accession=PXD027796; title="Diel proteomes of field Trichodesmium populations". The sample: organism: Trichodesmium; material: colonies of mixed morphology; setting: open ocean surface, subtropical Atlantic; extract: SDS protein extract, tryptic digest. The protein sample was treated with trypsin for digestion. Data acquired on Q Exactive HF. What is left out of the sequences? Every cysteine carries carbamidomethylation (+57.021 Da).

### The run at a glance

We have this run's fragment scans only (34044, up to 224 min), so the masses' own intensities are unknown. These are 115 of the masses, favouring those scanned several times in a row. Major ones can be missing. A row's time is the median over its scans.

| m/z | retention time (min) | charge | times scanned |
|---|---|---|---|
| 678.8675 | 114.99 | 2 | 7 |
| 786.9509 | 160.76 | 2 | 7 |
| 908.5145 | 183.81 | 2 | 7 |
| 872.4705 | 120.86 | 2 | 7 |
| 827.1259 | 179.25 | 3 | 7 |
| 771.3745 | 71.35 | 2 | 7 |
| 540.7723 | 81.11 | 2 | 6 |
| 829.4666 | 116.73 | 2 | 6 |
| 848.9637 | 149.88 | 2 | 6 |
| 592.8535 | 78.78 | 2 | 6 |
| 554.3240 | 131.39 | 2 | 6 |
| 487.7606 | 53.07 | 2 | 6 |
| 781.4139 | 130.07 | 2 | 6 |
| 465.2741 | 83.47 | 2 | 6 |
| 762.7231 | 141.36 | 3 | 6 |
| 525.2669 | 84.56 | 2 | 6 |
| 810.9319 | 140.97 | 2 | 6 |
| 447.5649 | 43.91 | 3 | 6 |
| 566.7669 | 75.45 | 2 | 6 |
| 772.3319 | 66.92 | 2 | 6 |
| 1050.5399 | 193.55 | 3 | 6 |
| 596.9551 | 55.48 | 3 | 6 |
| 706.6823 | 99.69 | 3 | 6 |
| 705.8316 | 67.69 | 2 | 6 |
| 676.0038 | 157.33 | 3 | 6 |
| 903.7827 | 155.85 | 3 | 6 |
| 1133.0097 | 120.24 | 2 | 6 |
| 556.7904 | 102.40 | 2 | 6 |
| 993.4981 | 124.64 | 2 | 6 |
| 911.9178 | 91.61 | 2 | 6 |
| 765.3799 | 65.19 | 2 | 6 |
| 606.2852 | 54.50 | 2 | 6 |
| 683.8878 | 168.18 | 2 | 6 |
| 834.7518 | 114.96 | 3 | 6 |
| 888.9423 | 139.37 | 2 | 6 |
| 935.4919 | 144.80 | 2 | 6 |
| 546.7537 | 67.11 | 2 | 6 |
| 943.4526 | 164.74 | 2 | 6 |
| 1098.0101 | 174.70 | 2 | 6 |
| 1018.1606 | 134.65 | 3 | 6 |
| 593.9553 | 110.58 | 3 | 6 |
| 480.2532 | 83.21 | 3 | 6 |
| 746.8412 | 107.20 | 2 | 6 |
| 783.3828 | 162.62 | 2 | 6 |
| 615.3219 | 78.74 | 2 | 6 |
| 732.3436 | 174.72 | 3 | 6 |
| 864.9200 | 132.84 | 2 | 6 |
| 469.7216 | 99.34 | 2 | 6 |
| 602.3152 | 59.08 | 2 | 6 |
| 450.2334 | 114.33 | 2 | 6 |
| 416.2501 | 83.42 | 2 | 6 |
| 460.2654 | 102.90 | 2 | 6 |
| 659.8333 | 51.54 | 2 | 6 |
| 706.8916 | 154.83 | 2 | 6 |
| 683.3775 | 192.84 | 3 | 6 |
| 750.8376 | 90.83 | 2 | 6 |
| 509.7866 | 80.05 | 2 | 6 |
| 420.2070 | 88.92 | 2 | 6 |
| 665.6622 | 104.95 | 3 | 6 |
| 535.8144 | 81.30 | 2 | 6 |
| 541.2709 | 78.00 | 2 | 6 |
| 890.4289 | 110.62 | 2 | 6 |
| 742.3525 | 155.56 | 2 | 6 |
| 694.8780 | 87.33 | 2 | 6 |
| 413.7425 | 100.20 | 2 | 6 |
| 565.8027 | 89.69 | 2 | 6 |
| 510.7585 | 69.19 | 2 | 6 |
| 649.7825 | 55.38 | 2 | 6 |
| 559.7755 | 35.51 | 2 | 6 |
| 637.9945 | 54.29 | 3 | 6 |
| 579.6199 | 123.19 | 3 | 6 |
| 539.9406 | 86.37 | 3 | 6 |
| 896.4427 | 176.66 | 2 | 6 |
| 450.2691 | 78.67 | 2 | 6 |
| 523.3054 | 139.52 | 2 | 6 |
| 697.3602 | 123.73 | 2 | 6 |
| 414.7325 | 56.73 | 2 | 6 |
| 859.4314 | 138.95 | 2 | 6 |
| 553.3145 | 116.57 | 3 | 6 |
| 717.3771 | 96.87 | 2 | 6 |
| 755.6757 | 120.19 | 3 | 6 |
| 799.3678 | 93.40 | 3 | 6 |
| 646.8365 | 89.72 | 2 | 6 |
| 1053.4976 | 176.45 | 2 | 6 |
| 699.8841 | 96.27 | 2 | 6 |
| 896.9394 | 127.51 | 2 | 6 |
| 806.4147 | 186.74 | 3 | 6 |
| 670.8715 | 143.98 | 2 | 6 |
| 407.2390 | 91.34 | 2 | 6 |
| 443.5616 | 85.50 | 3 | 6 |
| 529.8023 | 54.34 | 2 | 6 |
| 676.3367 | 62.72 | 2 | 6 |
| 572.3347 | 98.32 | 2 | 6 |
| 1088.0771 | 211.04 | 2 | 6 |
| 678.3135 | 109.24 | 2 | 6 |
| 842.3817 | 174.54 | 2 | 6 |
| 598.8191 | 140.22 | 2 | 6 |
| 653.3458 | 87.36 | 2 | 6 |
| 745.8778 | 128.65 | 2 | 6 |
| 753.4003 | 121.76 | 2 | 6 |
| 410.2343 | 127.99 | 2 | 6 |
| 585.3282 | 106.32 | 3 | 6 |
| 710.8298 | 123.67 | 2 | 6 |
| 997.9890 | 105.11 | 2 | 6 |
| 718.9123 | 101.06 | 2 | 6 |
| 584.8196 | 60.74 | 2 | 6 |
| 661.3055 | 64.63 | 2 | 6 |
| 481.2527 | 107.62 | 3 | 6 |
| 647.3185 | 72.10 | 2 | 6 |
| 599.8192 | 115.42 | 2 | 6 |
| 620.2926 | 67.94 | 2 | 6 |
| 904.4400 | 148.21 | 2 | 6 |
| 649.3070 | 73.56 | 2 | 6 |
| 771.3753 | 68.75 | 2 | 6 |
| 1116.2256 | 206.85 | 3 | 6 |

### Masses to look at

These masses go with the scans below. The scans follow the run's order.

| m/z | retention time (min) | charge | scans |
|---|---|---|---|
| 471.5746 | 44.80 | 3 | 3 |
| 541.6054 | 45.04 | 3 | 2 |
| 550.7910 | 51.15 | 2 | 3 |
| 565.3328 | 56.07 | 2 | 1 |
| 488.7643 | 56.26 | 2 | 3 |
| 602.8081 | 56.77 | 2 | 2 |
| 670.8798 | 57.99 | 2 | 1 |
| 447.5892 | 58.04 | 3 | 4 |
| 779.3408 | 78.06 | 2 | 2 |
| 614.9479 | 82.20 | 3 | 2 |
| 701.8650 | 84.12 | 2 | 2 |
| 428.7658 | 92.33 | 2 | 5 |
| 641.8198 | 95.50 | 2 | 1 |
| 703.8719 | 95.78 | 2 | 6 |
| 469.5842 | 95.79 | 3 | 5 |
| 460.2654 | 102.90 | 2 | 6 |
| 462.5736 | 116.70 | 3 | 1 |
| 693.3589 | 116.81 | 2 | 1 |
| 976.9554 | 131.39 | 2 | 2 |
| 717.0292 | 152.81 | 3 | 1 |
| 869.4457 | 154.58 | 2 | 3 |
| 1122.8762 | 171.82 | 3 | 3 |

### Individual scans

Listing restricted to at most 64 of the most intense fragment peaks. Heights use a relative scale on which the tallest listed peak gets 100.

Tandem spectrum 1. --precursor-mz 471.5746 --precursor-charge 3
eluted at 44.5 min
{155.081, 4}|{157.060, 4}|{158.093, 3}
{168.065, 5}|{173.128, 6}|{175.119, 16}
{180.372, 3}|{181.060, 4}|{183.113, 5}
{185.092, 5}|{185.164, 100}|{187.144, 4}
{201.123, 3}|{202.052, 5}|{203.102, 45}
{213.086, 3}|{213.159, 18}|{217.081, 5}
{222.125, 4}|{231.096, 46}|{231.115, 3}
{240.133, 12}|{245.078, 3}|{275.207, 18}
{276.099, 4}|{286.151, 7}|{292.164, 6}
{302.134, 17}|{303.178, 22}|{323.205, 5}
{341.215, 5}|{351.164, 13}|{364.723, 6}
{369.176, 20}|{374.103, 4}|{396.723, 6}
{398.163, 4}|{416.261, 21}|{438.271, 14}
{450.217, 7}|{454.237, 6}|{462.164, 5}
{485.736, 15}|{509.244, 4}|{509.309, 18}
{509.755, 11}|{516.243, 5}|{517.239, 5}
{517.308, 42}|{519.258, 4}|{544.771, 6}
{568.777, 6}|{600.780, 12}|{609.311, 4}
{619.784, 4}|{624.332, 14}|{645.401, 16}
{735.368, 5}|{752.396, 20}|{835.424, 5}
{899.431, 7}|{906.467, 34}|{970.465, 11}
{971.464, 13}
First choice: LVTEAM[Oxidation]QDAYKK
Chance of being right: 0.99
Fragment annotation:
y2 +KK	275.207
y3 +Y	438.271
y4 +A	509.309
y5 +D	624.332
y6 +Q	752.396
y7 +M[Oxidation]	899.431
y7++	450.217
y8 +A	970.465
y8++	485.736
y10++ +TE	600.780
b2 +LV	213.159
y6-NH3	735.368
y7-CH4SO	835.424
y8-CH4SO	906.467
a2	185.164
TEA internal	302.134
AM[Oxidation]QD internal	462.164
y8 M+1	971.464

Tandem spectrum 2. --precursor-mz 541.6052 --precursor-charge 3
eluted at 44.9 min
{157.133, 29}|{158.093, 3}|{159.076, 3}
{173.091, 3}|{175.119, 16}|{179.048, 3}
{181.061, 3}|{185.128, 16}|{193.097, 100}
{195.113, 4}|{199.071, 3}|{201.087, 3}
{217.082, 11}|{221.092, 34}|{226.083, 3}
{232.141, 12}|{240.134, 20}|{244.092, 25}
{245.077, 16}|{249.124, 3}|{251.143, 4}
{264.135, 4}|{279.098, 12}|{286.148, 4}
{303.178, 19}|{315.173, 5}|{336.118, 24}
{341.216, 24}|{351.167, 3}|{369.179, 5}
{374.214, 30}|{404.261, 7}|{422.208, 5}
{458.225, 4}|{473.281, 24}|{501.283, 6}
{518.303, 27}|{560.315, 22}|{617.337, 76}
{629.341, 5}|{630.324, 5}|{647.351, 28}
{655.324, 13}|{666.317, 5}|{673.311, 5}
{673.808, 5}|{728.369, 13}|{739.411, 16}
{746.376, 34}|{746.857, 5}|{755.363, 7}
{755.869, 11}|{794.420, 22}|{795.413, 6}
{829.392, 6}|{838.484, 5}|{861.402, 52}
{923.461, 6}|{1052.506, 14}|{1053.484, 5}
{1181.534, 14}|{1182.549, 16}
First choice: IAEKEEEFQS[Formyl]TRK
Chance of being right: 0.80
Runners-up: IAEKEEEFQST[Formyl]RK, probability 0.05
Fragment annotation, taking the likeliest candidate:
y3 +TRK	404.261
y5 +QS[Formyl]	647.351
y6 +F	794.420
y7 +E	923.461
y8 +E	1052.506
y9 +E	1181.534
y10++ +K	655.324
y12++ +AE	755.363
b2 +IA	185.128
b7	829.392
y4-H2O	501.283
y4-H2O++	251.143
y5-H2O	629.341
y5-NH3	630.324
y5-H2O++	315.173
y12-NH3++	746.857
a2	157.133
AEKE internal	458.225
y12++ M+1	755.869

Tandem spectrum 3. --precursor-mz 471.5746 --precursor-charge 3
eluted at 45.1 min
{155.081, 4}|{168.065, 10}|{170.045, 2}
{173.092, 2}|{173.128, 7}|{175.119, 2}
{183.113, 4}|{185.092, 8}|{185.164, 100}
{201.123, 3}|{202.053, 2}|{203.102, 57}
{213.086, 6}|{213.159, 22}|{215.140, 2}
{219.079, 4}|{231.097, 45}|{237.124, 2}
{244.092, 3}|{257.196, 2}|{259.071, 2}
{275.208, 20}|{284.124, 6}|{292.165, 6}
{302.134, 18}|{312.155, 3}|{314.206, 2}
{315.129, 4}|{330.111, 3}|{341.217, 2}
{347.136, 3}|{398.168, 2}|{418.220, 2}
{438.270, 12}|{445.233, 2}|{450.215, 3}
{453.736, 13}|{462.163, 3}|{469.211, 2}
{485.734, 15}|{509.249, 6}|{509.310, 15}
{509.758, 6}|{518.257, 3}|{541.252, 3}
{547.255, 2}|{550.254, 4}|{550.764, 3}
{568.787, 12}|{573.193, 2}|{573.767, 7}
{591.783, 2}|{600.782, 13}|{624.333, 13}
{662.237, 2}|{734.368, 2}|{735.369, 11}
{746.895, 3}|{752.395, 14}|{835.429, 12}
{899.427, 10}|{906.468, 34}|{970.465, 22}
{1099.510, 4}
The same precursor as scan 1. The peaks in common include scan 1's y4, y5, y6, y7, y7++, y8, y8++ and y10++.
First choice: LVTEAM[Oxidation]QDAYKK
Chance of being right: 0.99
Fragment annotation:
y2 +KK	275.208
y3 +Y	438.270
y4 +A	509.310
y5 +D	624.333
y6 +Q	752.395
y7 +M[Oxidation]	899.427
y7++	450.215
y8 +A	970.465
y8++	485.734
y9 +E	1099.510
y9++	550.254
y10++ +T	600.782
b2 +LV	213.159
b3 +T	314.206
y2-H2O	257.196
y6-NH3	735.369
y7-CH4SO	835.429
y7-CH4SO++	418.220
y8-CH4SO	906.468
y8-CH4SO++	453.736
y9-CH4SO++	518.257
y9-H2O++	541.252
y10-H2O++	591.783
a2	185.164
VT-CO internal	173.128
VT-H2O internal	183.113
VT internal	201.123
TE-CO internal	203.102
TE-H2O internal	213.086
AM[Oxidation] internal	219.079
TE internal	231.097
QD internal	244.092
TEA-H2O internal	284.124
YK internal	292.165
TEA internal	302.134
QDA internal	315.129
AM[Oxidation]Q internal	347.136
AM[Oxidation]QD internal	462.163

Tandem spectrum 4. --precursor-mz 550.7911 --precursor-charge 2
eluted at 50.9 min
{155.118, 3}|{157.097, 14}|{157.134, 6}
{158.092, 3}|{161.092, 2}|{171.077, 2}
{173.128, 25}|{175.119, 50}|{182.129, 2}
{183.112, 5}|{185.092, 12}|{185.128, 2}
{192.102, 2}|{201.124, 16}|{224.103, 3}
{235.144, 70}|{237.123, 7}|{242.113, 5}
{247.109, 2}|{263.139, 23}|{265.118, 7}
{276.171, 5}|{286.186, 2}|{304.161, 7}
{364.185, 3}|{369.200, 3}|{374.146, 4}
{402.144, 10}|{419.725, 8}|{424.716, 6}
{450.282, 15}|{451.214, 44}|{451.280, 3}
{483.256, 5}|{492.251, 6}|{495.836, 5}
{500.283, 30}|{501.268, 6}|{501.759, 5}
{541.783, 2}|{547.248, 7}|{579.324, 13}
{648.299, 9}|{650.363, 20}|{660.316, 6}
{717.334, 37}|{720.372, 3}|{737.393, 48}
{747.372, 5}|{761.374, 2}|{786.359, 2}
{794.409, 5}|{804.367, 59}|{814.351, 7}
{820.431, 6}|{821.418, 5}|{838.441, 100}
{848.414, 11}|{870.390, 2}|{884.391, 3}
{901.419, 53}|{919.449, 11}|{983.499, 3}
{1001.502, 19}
First choice: VYTSAEFKR
Chance of being right: 0.99
Fragment annotation:
y1 +R	175.119
y3 +FK	450.282
y4 +E	579.324
y5 +A	650.363
y6 +S	737.393
y6++	369.200
y7 +T	838.441
y7++	419.725
y8 +Y	1001.502
b2 +VY	263.139
b3 +T	364.185
b4 +S	451.214
y1-NH3	158.092
y2-NH3	286.186
y6-NH3	720.372
y7-H2O	820.431
y7-NH3	821.418
y8-H2O	983.499
y8-H2O++	492.251
a2	235.144
parent-H2O++	541.783
YT-CO internal	237.123
YT-H2O internal	247.109
YT internal	265.118
FK internal	276.171

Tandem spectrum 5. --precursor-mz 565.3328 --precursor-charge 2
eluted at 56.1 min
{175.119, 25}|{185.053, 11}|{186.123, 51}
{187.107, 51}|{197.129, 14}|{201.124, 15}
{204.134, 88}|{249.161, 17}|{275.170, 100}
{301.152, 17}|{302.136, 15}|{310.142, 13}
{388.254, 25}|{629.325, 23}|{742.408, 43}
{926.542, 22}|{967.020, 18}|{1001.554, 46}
First choice: KGDTVQIIAGK
Chance of being right: 0.99
Fragment annotation:
y2 +GK	204.134
y3 +A	275.170
y4 +I	388.254
y10	1001.554
b2 +KG	186.123
b3 +D	301.152
b6 +TVQ	629.325
b7 +I	742.408
y2-NH3	187.107
TV internal	201.124

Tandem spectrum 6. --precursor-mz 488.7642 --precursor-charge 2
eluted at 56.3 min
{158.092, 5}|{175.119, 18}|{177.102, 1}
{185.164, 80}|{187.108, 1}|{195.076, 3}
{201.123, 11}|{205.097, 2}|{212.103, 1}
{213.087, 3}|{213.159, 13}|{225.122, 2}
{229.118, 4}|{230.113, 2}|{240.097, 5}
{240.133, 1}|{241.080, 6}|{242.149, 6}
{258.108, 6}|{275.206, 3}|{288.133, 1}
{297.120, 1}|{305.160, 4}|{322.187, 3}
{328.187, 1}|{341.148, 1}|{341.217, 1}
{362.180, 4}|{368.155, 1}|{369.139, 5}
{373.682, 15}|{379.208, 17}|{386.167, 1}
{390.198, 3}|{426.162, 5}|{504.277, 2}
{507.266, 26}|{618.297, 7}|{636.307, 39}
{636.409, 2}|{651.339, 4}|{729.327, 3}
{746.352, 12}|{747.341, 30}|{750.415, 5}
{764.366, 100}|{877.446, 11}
First choice: VIQEQGFR
Chance of being right: 0.99
Fragment annotation:
y1 +R	175.119
y2 +F	322.187
y3 +G	379.208
y4 +Q	507.266
y5 +E	636.307
y6 +Q	764.366
y7 +I	877.446
b2 +VI	213.159
b3 +Q	341.217
y1-NH3	158.092
y2-NH3	305.160
y3-NH3	362.180
y5-H2O	618.297
y6-H2O	746.352
y6-NH3	747.341
y6-H2O++	373.682
a2	185.164
GF-CO internal	177.102
GF internal	205.097
QE-CO internal	230.113
QE-H2O internal	240.097
IQ internal	242.149
QE internal	258.108
QEQ-H2O internal	368.155
QEQ internal	386.167

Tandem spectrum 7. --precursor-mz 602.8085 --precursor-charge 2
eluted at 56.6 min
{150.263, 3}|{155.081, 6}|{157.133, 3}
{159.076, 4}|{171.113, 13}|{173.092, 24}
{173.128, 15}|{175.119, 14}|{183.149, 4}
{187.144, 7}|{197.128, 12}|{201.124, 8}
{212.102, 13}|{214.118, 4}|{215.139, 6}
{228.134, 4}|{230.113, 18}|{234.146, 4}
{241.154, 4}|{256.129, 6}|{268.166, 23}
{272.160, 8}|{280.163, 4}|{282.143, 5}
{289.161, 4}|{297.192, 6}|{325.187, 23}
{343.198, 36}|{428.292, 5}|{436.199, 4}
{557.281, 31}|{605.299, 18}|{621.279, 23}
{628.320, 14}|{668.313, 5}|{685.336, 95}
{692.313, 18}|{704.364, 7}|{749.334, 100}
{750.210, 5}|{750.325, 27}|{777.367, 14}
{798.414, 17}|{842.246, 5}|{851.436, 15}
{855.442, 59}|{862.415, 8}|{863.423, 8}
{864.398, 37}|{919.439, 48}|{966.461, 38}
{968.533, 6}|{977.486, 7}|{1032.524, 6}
First choice: ATLGIGAGQM[Oxidation]NR
Chance of being right: 0.99
Fragment annotation:
y1 +R	175.119
y2 +N	289.161
y3 +M[Oxidation]	436.199
y5 +GQ	621.279
y6 +A	692.313
y7 +G	749.334
y8 +I	862.415
y9 +G	919.439
y10 +L	1032.524
b2 +AT	173.092
b4 +LG	343.198
y5-CH4SO	557.281
y7-CH4SO	685.336
y9-CH4SO	855.442
b2-H2O	155.081
b3-H2O	268.166
b4-H2O	325.187
GIG internal	228.134
TLG internal	272.160
y8 M+1	863.423

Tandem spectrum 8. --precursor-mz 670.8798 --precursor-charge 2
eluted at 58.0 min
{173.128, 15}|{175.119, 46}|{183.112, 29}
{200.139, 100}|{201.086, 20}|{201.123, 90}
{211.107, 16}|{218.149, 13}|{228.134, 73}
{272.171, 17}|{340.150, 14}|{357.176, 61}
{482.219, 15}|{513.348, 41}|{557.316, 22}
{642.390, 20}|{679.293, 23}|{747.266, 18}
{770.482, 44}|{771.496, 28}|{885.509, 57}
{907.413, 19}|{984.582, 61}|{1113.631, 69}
First choice: NLEVDKEIKPR
Chance of being right: 0.99
Fragment annotation:
y1 +R	175.119
y2 +P	272.171
y4 +IK	513.348
y5 +E	642.390
y6 +K	770.482
y7 +D	885.509
y8 +V	984.582
y9 +E	1113.631
y9++	557.316
b2 +NL	228.134
b3 +E	357.176
b2-NH3	211.107
b3-NH3	340.150
a2	200.139

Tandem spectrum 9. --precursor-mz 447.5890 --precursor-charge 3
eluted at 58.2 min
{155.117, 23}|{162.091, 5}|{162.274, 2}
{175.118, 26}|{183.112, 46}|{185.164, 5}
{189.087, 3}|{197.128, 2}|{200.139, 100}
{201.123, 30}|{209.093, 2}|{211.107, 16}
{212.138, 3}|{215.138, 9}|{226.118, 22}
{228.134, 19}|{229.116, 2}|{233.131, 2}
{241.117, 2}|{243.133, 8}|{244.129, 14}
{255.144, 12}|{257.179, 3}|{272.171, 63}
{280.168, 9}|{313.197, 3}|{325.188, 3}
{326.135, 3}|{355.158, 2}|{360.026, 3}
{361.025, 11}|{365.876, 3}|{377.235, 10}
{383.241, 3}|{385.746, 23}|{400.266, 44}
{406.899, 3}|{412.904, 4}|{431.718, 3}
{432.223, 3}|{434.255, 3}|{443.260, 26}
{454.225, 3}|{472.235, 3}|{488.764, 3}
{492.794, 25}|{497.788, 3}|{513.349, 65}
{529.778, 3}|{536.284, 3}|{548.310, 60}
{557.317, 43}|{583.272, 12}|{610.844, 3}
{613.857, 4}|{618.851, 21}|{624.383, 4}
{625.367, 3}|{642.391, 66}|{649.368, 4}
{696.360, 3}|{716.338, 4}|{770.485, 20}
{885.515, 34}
Same neutral mass as scan 8, at another charge and at about the same time. Shared peaks include that scan's b2, y1, y2, y4, y5, y6, y7 and y9++.
First choice: NLEVDKEIKPR
Chance of being right: 0.99
Fragment annotation:
y1 +R	175.118
y2 +P	272.171
y3 +K	400.266
y4 +I	513.349
y4++	257.179
y5 +E	642.391
y6 +K	770.485
y6++	385.746
y7 +D	885.515
y7++	443.260
y8++ +V	492.794
y9++ +E	557.317
y10++ +L	613.857
b2 +NL	228.134
y2-NH3	255.144
y3-NH3	383.241
y5-H2O	624.383
y5-NH3	625.367
y6-NH3++	377.235
y7-H2O++	434.255
y9-H2O++	548.310
b2-NH3	211.107
a2	200.139
EV-CO internal	201.123
LE-CO internal	215.138
EV internal	229.116
LE internal	243.133
DK internal	244.129

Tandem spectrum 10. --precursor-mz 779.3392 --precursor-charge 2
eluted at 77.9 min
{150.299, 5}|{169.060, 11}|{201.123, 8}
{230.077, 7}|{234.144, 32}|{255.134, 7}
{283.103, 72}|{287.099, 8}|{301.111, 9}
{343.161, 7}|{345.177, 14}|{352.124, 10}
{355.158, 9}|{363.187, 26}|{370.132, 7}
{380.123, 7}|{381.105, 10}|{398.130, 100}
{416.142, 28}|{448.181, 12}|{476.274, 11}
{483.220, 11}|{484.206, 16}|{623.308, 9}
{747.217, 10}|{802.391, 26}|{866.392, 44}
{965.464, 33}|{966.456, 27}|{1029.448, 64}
First choice: EGNDLYNEM[Oxidation]IESK
Chance of being right: 0.99
Fragment annotation:
y2 +SK	234.144
y3 +E	363.187
y4 +I	476.274
y5 +M[Oxidation]	623.308
y7 +NE	866.392
y8 +Y	1029.448
b3 +EGN	301.111
b4 +D	416.142
y3-H2O	345.177
y7-CH4SO	802.391
b2-H2O	169.060
b3-H2O	283.103
b4-H2O	398.130
ND internal	230.077
GND internal	287.099
NDL internal	343.161

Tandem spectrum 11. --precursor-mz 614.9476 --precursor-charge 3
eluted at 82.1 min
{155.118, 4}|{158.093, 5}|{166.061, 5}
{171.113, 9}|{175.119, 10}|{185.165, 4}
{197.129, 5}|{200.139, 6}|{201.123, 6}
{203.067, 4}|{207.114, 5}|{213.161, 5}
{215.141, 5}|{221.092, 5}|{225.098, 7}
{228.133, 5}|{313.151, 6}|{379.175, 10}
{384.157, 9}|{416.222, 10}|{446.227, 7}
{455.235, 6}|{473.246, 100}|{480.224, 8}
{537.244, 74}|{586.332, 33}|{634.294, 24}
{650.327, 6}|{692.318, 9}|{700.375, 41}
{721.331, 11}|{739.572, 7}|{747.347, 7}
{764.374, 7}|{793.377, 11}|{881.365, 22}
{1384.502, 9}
First choice: YGYLHSCPTNLGTGM[Oxidation]R
Chance of being right: 0.99
Fragment annotation:
y1 +R	175.119
y3 +GM[Oxidation]	379.175
y4 +T	480.224
y5 +G	537.244
y6 +L	650.327
y7 +N	764.374
b2 +YG	221.092
b3 +Y	384.157
b5 +LH	634.294
b6 +S	721.331
b7 +C	881.365
y1-NH3	158.093
y4-CH4SO	416.222
y5-CH4SO	473.246
y6-CH4SO	586.332
y7-CH4SO	700.375
y7-NH3	747.347
PTN internal	313.151

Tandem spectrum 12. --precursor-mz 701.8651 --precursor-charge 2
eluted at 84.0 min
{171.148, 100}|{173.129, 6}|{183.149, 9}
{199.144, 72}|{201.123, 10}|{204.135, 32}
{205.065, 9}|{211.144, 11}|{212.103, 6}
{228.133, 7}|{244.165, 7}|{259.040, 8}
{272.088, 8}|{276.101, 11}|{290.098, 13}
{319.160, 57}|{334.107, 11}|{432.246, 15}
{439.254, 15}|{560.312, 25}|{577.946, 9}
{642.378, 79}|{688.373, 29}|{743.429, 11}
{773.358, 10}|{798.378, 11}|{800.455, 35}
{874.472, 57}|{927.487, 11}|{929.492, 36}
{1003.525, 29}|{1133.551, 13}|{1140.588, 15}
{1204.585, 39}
First choice: VVAGM[Oxidation]EGTPLIDGK
Chance of being right: 0.99
Fragment annotation:
y2 +GK	204.135
y3 +D	319.160
y4 +I	432.246
y6 +PL	642.378
y7 +T	743.429
y8 +G	800.455
y9 +E	929.492
y11 +GM[Oxidation]	1133.551
y12 +A	1204.585
b2 +VV	199.144
y12-CH4SO	1140.588
a2	171.148
PL-CO internal	183.149
GM[Oxidation] internal	205.065
PL internal	211.144
VAG internal	228.133
AGM[Oxidation] internal	276.101
GM[Oxidation]E internal	334.107
PLID internal	439.254

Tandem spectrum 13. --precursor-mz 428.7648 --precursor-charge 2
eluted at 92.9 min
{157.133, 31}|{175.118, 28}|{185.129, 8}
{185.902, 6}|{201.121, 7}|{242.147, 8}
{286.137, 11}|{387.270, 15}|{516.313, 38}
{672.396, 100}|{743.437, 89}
First choice: IAGVEVLR
Chance of being right: 0.90
Fragment annotation:
y1 +R	175.118
y3 +VL	387.270
y4 +E	516.313
y6 +GV	672.396
y7 +A	743.437
b2 +IA	185.129
b3 +G	242.147
a2	157.133
GVE internal	286.137

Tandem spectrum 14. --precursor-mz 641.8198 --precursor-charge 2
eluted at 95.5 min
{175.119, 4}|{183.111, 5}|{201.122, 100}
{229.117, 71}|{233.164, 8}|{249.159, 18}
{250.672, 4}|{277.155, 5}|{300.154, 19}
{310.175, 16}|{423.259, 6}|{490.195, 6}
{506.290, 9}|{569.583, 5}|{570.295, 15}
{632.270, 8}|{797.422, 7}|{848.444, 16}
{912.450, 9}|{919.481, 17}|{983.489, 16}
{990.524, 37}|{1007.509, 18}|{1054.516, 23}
First choice: VEAADNLM[Oxidation]IYK
Chance of being right: 0.99
Fragment annotation:
y2 +YK	310.175
y3 +I	423.259
y4 +M[Oxidation]	570.295
y6 +NL	797.422
y7 +D	912.450
y8 +A	983.489
y9 +A	1054.516
b2 +VE	229.117
b3 +A	300.154
y7-CH4SO	848.444
y8-CH4SO	919.481
y9-CH4SO	990.524
a2	201.122
IY-CO internal	249.159
IY internal	277.155
DNLM[Oxidation] internal	490.195

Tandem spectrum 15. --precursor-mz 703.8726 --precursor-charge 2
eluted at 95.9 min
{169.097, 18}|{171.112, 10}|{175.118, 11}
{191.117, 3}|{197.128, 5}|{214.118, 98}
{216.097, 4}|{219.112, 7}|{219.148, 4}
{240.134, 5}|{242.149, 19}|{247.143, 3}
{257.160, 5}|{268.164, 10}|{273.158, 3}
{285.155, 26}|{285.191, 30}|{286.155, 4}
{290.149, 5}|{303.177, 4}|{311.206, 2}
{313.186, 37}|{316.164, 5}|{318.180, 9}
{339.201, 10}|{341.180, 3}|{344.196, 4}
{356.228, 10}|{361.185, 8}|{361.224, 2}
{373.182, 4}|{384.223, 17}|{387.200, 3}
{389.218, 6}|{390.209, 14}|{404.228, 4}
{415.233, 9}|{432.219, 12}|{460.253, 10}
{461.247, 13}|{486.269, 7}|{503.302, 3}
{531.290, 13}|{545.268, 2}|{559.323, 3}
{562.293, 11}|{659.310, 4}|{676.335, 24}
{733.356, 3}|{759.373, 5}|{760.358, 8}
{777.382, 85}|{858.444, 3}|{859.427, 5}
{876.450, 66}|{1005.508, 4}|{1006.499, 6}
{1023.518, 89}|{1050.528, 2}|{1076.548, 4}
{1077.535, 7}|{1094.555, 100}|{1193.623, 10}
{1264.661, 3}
First choice: AAAVAFVTNTASQR
Chance of being right: 0.99
Fragment annotation:
y1 +R	175.118
y2 +Q	303.177
y3 +S	390.209
y4 +A	461.247
y5 +T	562.293
y6 +N	676.335
y7 +T	777.382
y8 +V	876.450
y9 +F	1023.518
y10 +A	1094.555
y11 +V	1193.623
y12 +A	1264.661
b3 +AAA	214.118
b4 +V	313.186
b5 +A	384.223
b6 +F	531.290
y3-NH3	373.182
y5-NH3	545.268
y6-NH3	659.310
y7-H2O	759.373
y7-NH3	760.358
y8-H2O	858.444
y8-NH3	859.427
y9-H2O	1005.508
y9-NH3	1006.499
y10-H2O	1076.548
y10-NH3	1077.535
a4	285.191
a5	356.228
AV internal	171.112
AF-CO internal	191.117
TN internal	216.097
AF internal	219.112
FV-CO internal	219.148
AAV internal	242.149
FV internal	247.143
VAF internal	318.180
AVAF internal	389.218

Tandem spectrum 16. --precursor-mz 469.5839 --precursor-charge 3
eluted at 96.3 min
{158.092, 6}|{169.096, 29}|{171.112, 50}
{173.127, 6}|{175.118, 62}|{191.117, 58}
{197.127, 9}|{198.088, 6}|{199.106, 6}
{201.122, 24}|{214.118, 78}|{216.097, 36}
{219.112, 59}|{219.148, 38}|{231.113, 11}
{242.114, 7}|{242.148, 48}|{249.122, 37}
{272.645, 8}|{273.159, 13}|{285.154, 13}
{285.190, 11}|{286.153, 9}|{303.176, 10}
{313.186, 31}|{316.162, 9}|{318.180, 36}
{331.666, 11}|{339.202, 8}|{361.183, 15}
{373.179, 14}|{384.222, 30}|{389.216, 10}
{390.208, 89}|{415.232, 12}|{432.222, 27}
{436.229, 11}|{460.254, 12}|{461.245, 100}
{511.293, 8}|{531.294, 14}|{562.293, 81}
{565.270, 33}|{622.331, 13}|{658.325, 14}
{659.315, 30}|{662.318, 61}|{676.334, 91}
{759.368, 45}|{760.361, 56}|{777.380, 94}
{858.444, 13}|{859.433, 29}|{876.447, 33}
Same neutral mass as scan 15, at another charge and at about the same time. Recurring here: that scan's y1, y2, y3, y4, y5, y6, y7 and y8.
First choice: AAAVAFVTNTASQR
Chance of being right: 0.99
Fragment annotation:
y1 +R	175.118
y2 +Q	303.176
y3 +S	390.208
y4 +A	461.245
y5 +T	562.293
y6 +N	676.334
y7 +T	777.380
y8 +V	876.447
b3 +AAA	214.118
b4 +V	313.186
b5 +A	384.222
b6 +F	531.294
y1-NH3	158.092
y2-NH3	286.153
y3-NH3	373.179
y5-H2O++	272.645
y6-H2O	658.325
y7-H2O	759.368
y7-NH3	760.361
y8-H2O	858.444
a4	285.190
AV internal	171.112
VT-CO internal	173.127
AF-CO internal	191.117
TN-H2O internal	198.088
VT internal	201.122
TN internal	216.097
AF internal	219.112
AAV internal	242.148
VAF internal	318.180
AVAF internal	389.216

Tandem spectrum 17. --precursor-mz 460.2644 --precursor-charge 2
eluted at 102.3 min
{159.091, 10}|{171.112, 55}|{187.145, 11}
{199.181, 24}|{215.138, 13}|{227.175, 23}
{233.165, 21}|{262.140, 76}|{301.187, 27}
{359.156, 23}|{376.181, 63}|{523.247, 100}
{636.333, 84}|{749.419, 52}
First choice: AVILFNDK
Chance of being right: 0.99
Fragment annotation:
y2 +DK	262.140
y3 +N	376.181
y4 +F	523.247
y5 +L	636.333
y6 +I	749.419
b2 +AV	171.112
y3-NH3	359.156
IL-CO internal	199.181
IL internal	227.175

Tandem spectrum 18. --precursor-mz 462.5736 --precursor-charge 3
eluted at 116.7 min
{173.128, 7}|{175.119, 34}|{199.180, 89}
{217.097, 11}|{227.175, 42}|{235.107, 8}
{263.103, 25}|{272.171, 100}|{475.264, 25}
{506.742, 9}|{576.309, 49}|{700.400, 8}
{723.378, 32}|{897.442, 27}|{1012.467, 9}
First choice: LIFDSSFTGKDR
Chance of being right: 0.99
Fragment annotation:
y1 +R	175.119
y4 +GKD	475.264
y6 +FT	723.378
y8 +SS	897.442
y9 +D	1012.467
y9++	506.742
b2 +LI	227.175
b5 +FDS	576.309
a2	199.180
SF-H2O internal	217.097
SF internal	235.107
FD internal	263.103

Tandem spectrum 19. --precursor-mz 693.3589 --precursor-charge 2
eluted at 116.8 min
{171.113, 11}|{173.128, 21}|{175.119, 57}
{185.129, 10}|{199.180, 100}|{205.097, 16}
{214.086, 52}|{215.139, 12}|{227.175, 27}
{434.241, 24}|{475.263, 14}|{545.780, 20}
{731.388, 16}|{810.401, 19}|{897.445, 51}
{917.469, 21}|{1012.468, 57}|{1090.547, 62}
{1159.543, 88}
The same neutral mass as scan 18, in a different charge state and at about the same time. Shared peaks include scan 18's b2, y1, y4, y8 and y9.
First choice: LIFDSSFTGKDR
Chance of being right: 0.99
Fragment annotation:
y1 +R	175.119
y4 +GKD	475.263
y8	897.445
y9 +D	1012.468
y10 +F	1159.543
b2 +LI	227.175
b7	810.401
a2	199.180
FTGK internal	434.241

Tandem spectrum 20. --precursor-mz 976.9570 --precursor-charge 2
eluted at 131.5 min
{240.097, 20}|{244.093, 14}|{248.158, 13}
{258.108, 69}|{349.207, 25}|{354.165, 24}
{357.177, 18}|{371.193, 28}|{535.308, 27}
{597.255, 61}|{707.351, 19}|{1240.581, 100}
First choice: QELQDVFQEEGDSVTTK
Chance of being right: 0.90
Fragment annotation:
y2 +TK	248.158
y3 +T	349.207
y5 +SV	535.308
y7 +GD	707.351
y11	1240.581
b2 +QE	258.108
b3 +L	371.193
b2-H2O	240.097
b3-NH3	354.165
b5-NH3	597.255
QD internal	244.093
LQD internal	357.177

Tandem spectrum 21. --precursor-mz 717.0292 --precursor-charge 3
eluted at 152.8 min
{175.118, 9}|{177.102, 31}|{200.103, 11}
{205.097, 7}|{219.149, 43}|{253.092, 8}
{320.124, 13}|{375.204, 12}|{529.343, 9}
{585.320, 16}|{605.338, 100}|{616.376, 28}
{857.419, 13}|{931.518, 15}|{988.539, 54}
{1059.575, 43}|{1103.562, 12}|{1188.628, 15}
First choice: none found
Part of the spectrum fits: FVQAGSEVSALLGR [z=2] - y1 175.118, b3 375.204, y5 529.343, y6 616.376, y9 931.518, y10 988.539, y11 1059.575

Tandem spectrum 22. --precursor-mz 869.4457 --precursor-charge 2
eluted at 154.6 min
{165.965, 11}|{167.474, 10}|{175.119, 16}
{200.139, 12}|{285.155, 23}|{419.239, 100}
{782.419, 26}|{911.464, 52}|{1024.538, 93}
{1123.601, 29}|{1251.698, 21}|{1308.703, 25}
First choice: ISNDGQVIEYSIPFR
Chance of being right: 0.99
Fragment annotation:
y1 +R	175.119
y3 +PF	419.239
y6 +YSI	782.419
y7 +E	911.464
y8 +I	1024.538
y9 +V	1123.601
y10 +Q	1251.698
y11 +G	1308.703
GQV internal	285.155

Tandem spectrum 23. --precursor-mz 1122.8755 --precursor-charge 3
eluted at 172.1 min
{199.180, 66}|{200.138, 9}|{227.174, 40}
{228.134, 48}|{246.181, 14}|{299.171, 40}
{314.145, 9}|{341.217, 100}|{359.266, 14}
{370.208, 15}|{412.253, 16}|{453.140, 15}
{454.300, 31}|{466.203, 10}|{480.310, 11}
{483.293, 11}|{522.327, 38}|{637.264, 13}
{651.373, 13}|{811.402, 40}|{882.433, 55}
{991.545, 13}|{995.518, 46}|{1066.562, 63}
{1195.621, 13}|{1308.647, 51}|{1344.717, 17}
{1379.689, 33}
First choice: LINLAAAEGHPSAVM[Oxidation]DM[Oxidation]SFANQALACEYLVK
Chance of being right: 0.90
Fragment annotation:
y2 +VK	246.181
y3 +L	359.266
y4 +Y	522.327
y5 +E	651.373
y6 +C	811.402
y7 +A	882.433
y8 +L	995.518
y9 +A	1066.562
y11 +NQ	1308.647
y12 +A	1379.689
b2 +LI	227.174
b3 +N	341.217
b4 +L	454.300
b14	1344.717
a2	199.180
IN-CO internal	200.138
IN internal	228.134
NLA internal	299.171
ANQ internal	314.145
NLAA internal	370.208
INLA internal	412.253
CEY internal	453.140

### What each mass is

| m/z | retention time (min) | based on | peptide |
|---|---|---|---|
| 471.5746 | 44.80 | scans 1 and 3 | LVTEAM[Oxidation]QDAYKK |
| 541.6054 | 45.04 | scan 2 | IAEKEEEFQS[Formyl]TRK (site uncertain) |
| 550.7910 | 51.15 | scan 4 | VYTSAEFKR |
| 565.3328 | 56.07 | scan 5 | KGDTVQIIAGK |
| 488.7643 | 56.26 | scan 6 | VIQEQGFR |
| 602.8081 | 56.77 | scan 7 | ATLGIGAGQM[Oxidation]NR |
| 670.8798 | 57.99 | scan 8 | NLEVDKEIKPR |
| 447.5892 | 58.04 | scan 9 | NLEVDKEIKPR |
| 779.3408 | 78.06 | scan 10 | EGNDLYNEM[Oxidation]IESK |
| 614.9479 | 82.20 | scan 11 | YGYLHSCPTNLGTGM[Oxidation]R |
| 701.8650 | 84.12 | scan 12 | VVAGM[Oxidation]EGTPLIDGK |
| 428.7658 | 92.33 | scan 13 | IAGVEVLR |
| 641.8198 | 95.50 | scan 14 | VEAADNLM[Oxidation]IYK |
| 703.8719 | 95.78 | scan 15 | AAAVAFVTNTASQR |
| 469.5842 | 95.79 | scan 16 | AAAVAFVTNTASQR |
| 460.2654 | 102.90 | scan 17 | AVILFNDK |
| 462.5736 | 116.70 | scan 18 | LIFDSSFTGKDR |
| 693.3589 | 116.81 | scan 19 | LIFDSSFTGKDR |
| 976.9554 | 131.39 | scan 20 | QELQDVFQEEGDSVTTK |
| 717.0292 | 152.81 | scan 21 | unknown |
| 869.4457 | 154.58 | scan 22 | ISNDGQVIEYSIPFR |
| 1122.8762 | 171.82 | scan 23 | LINLAAAEGHPSAVM[Oxidation]DM[Oxidation]SFANQALACEYLVK |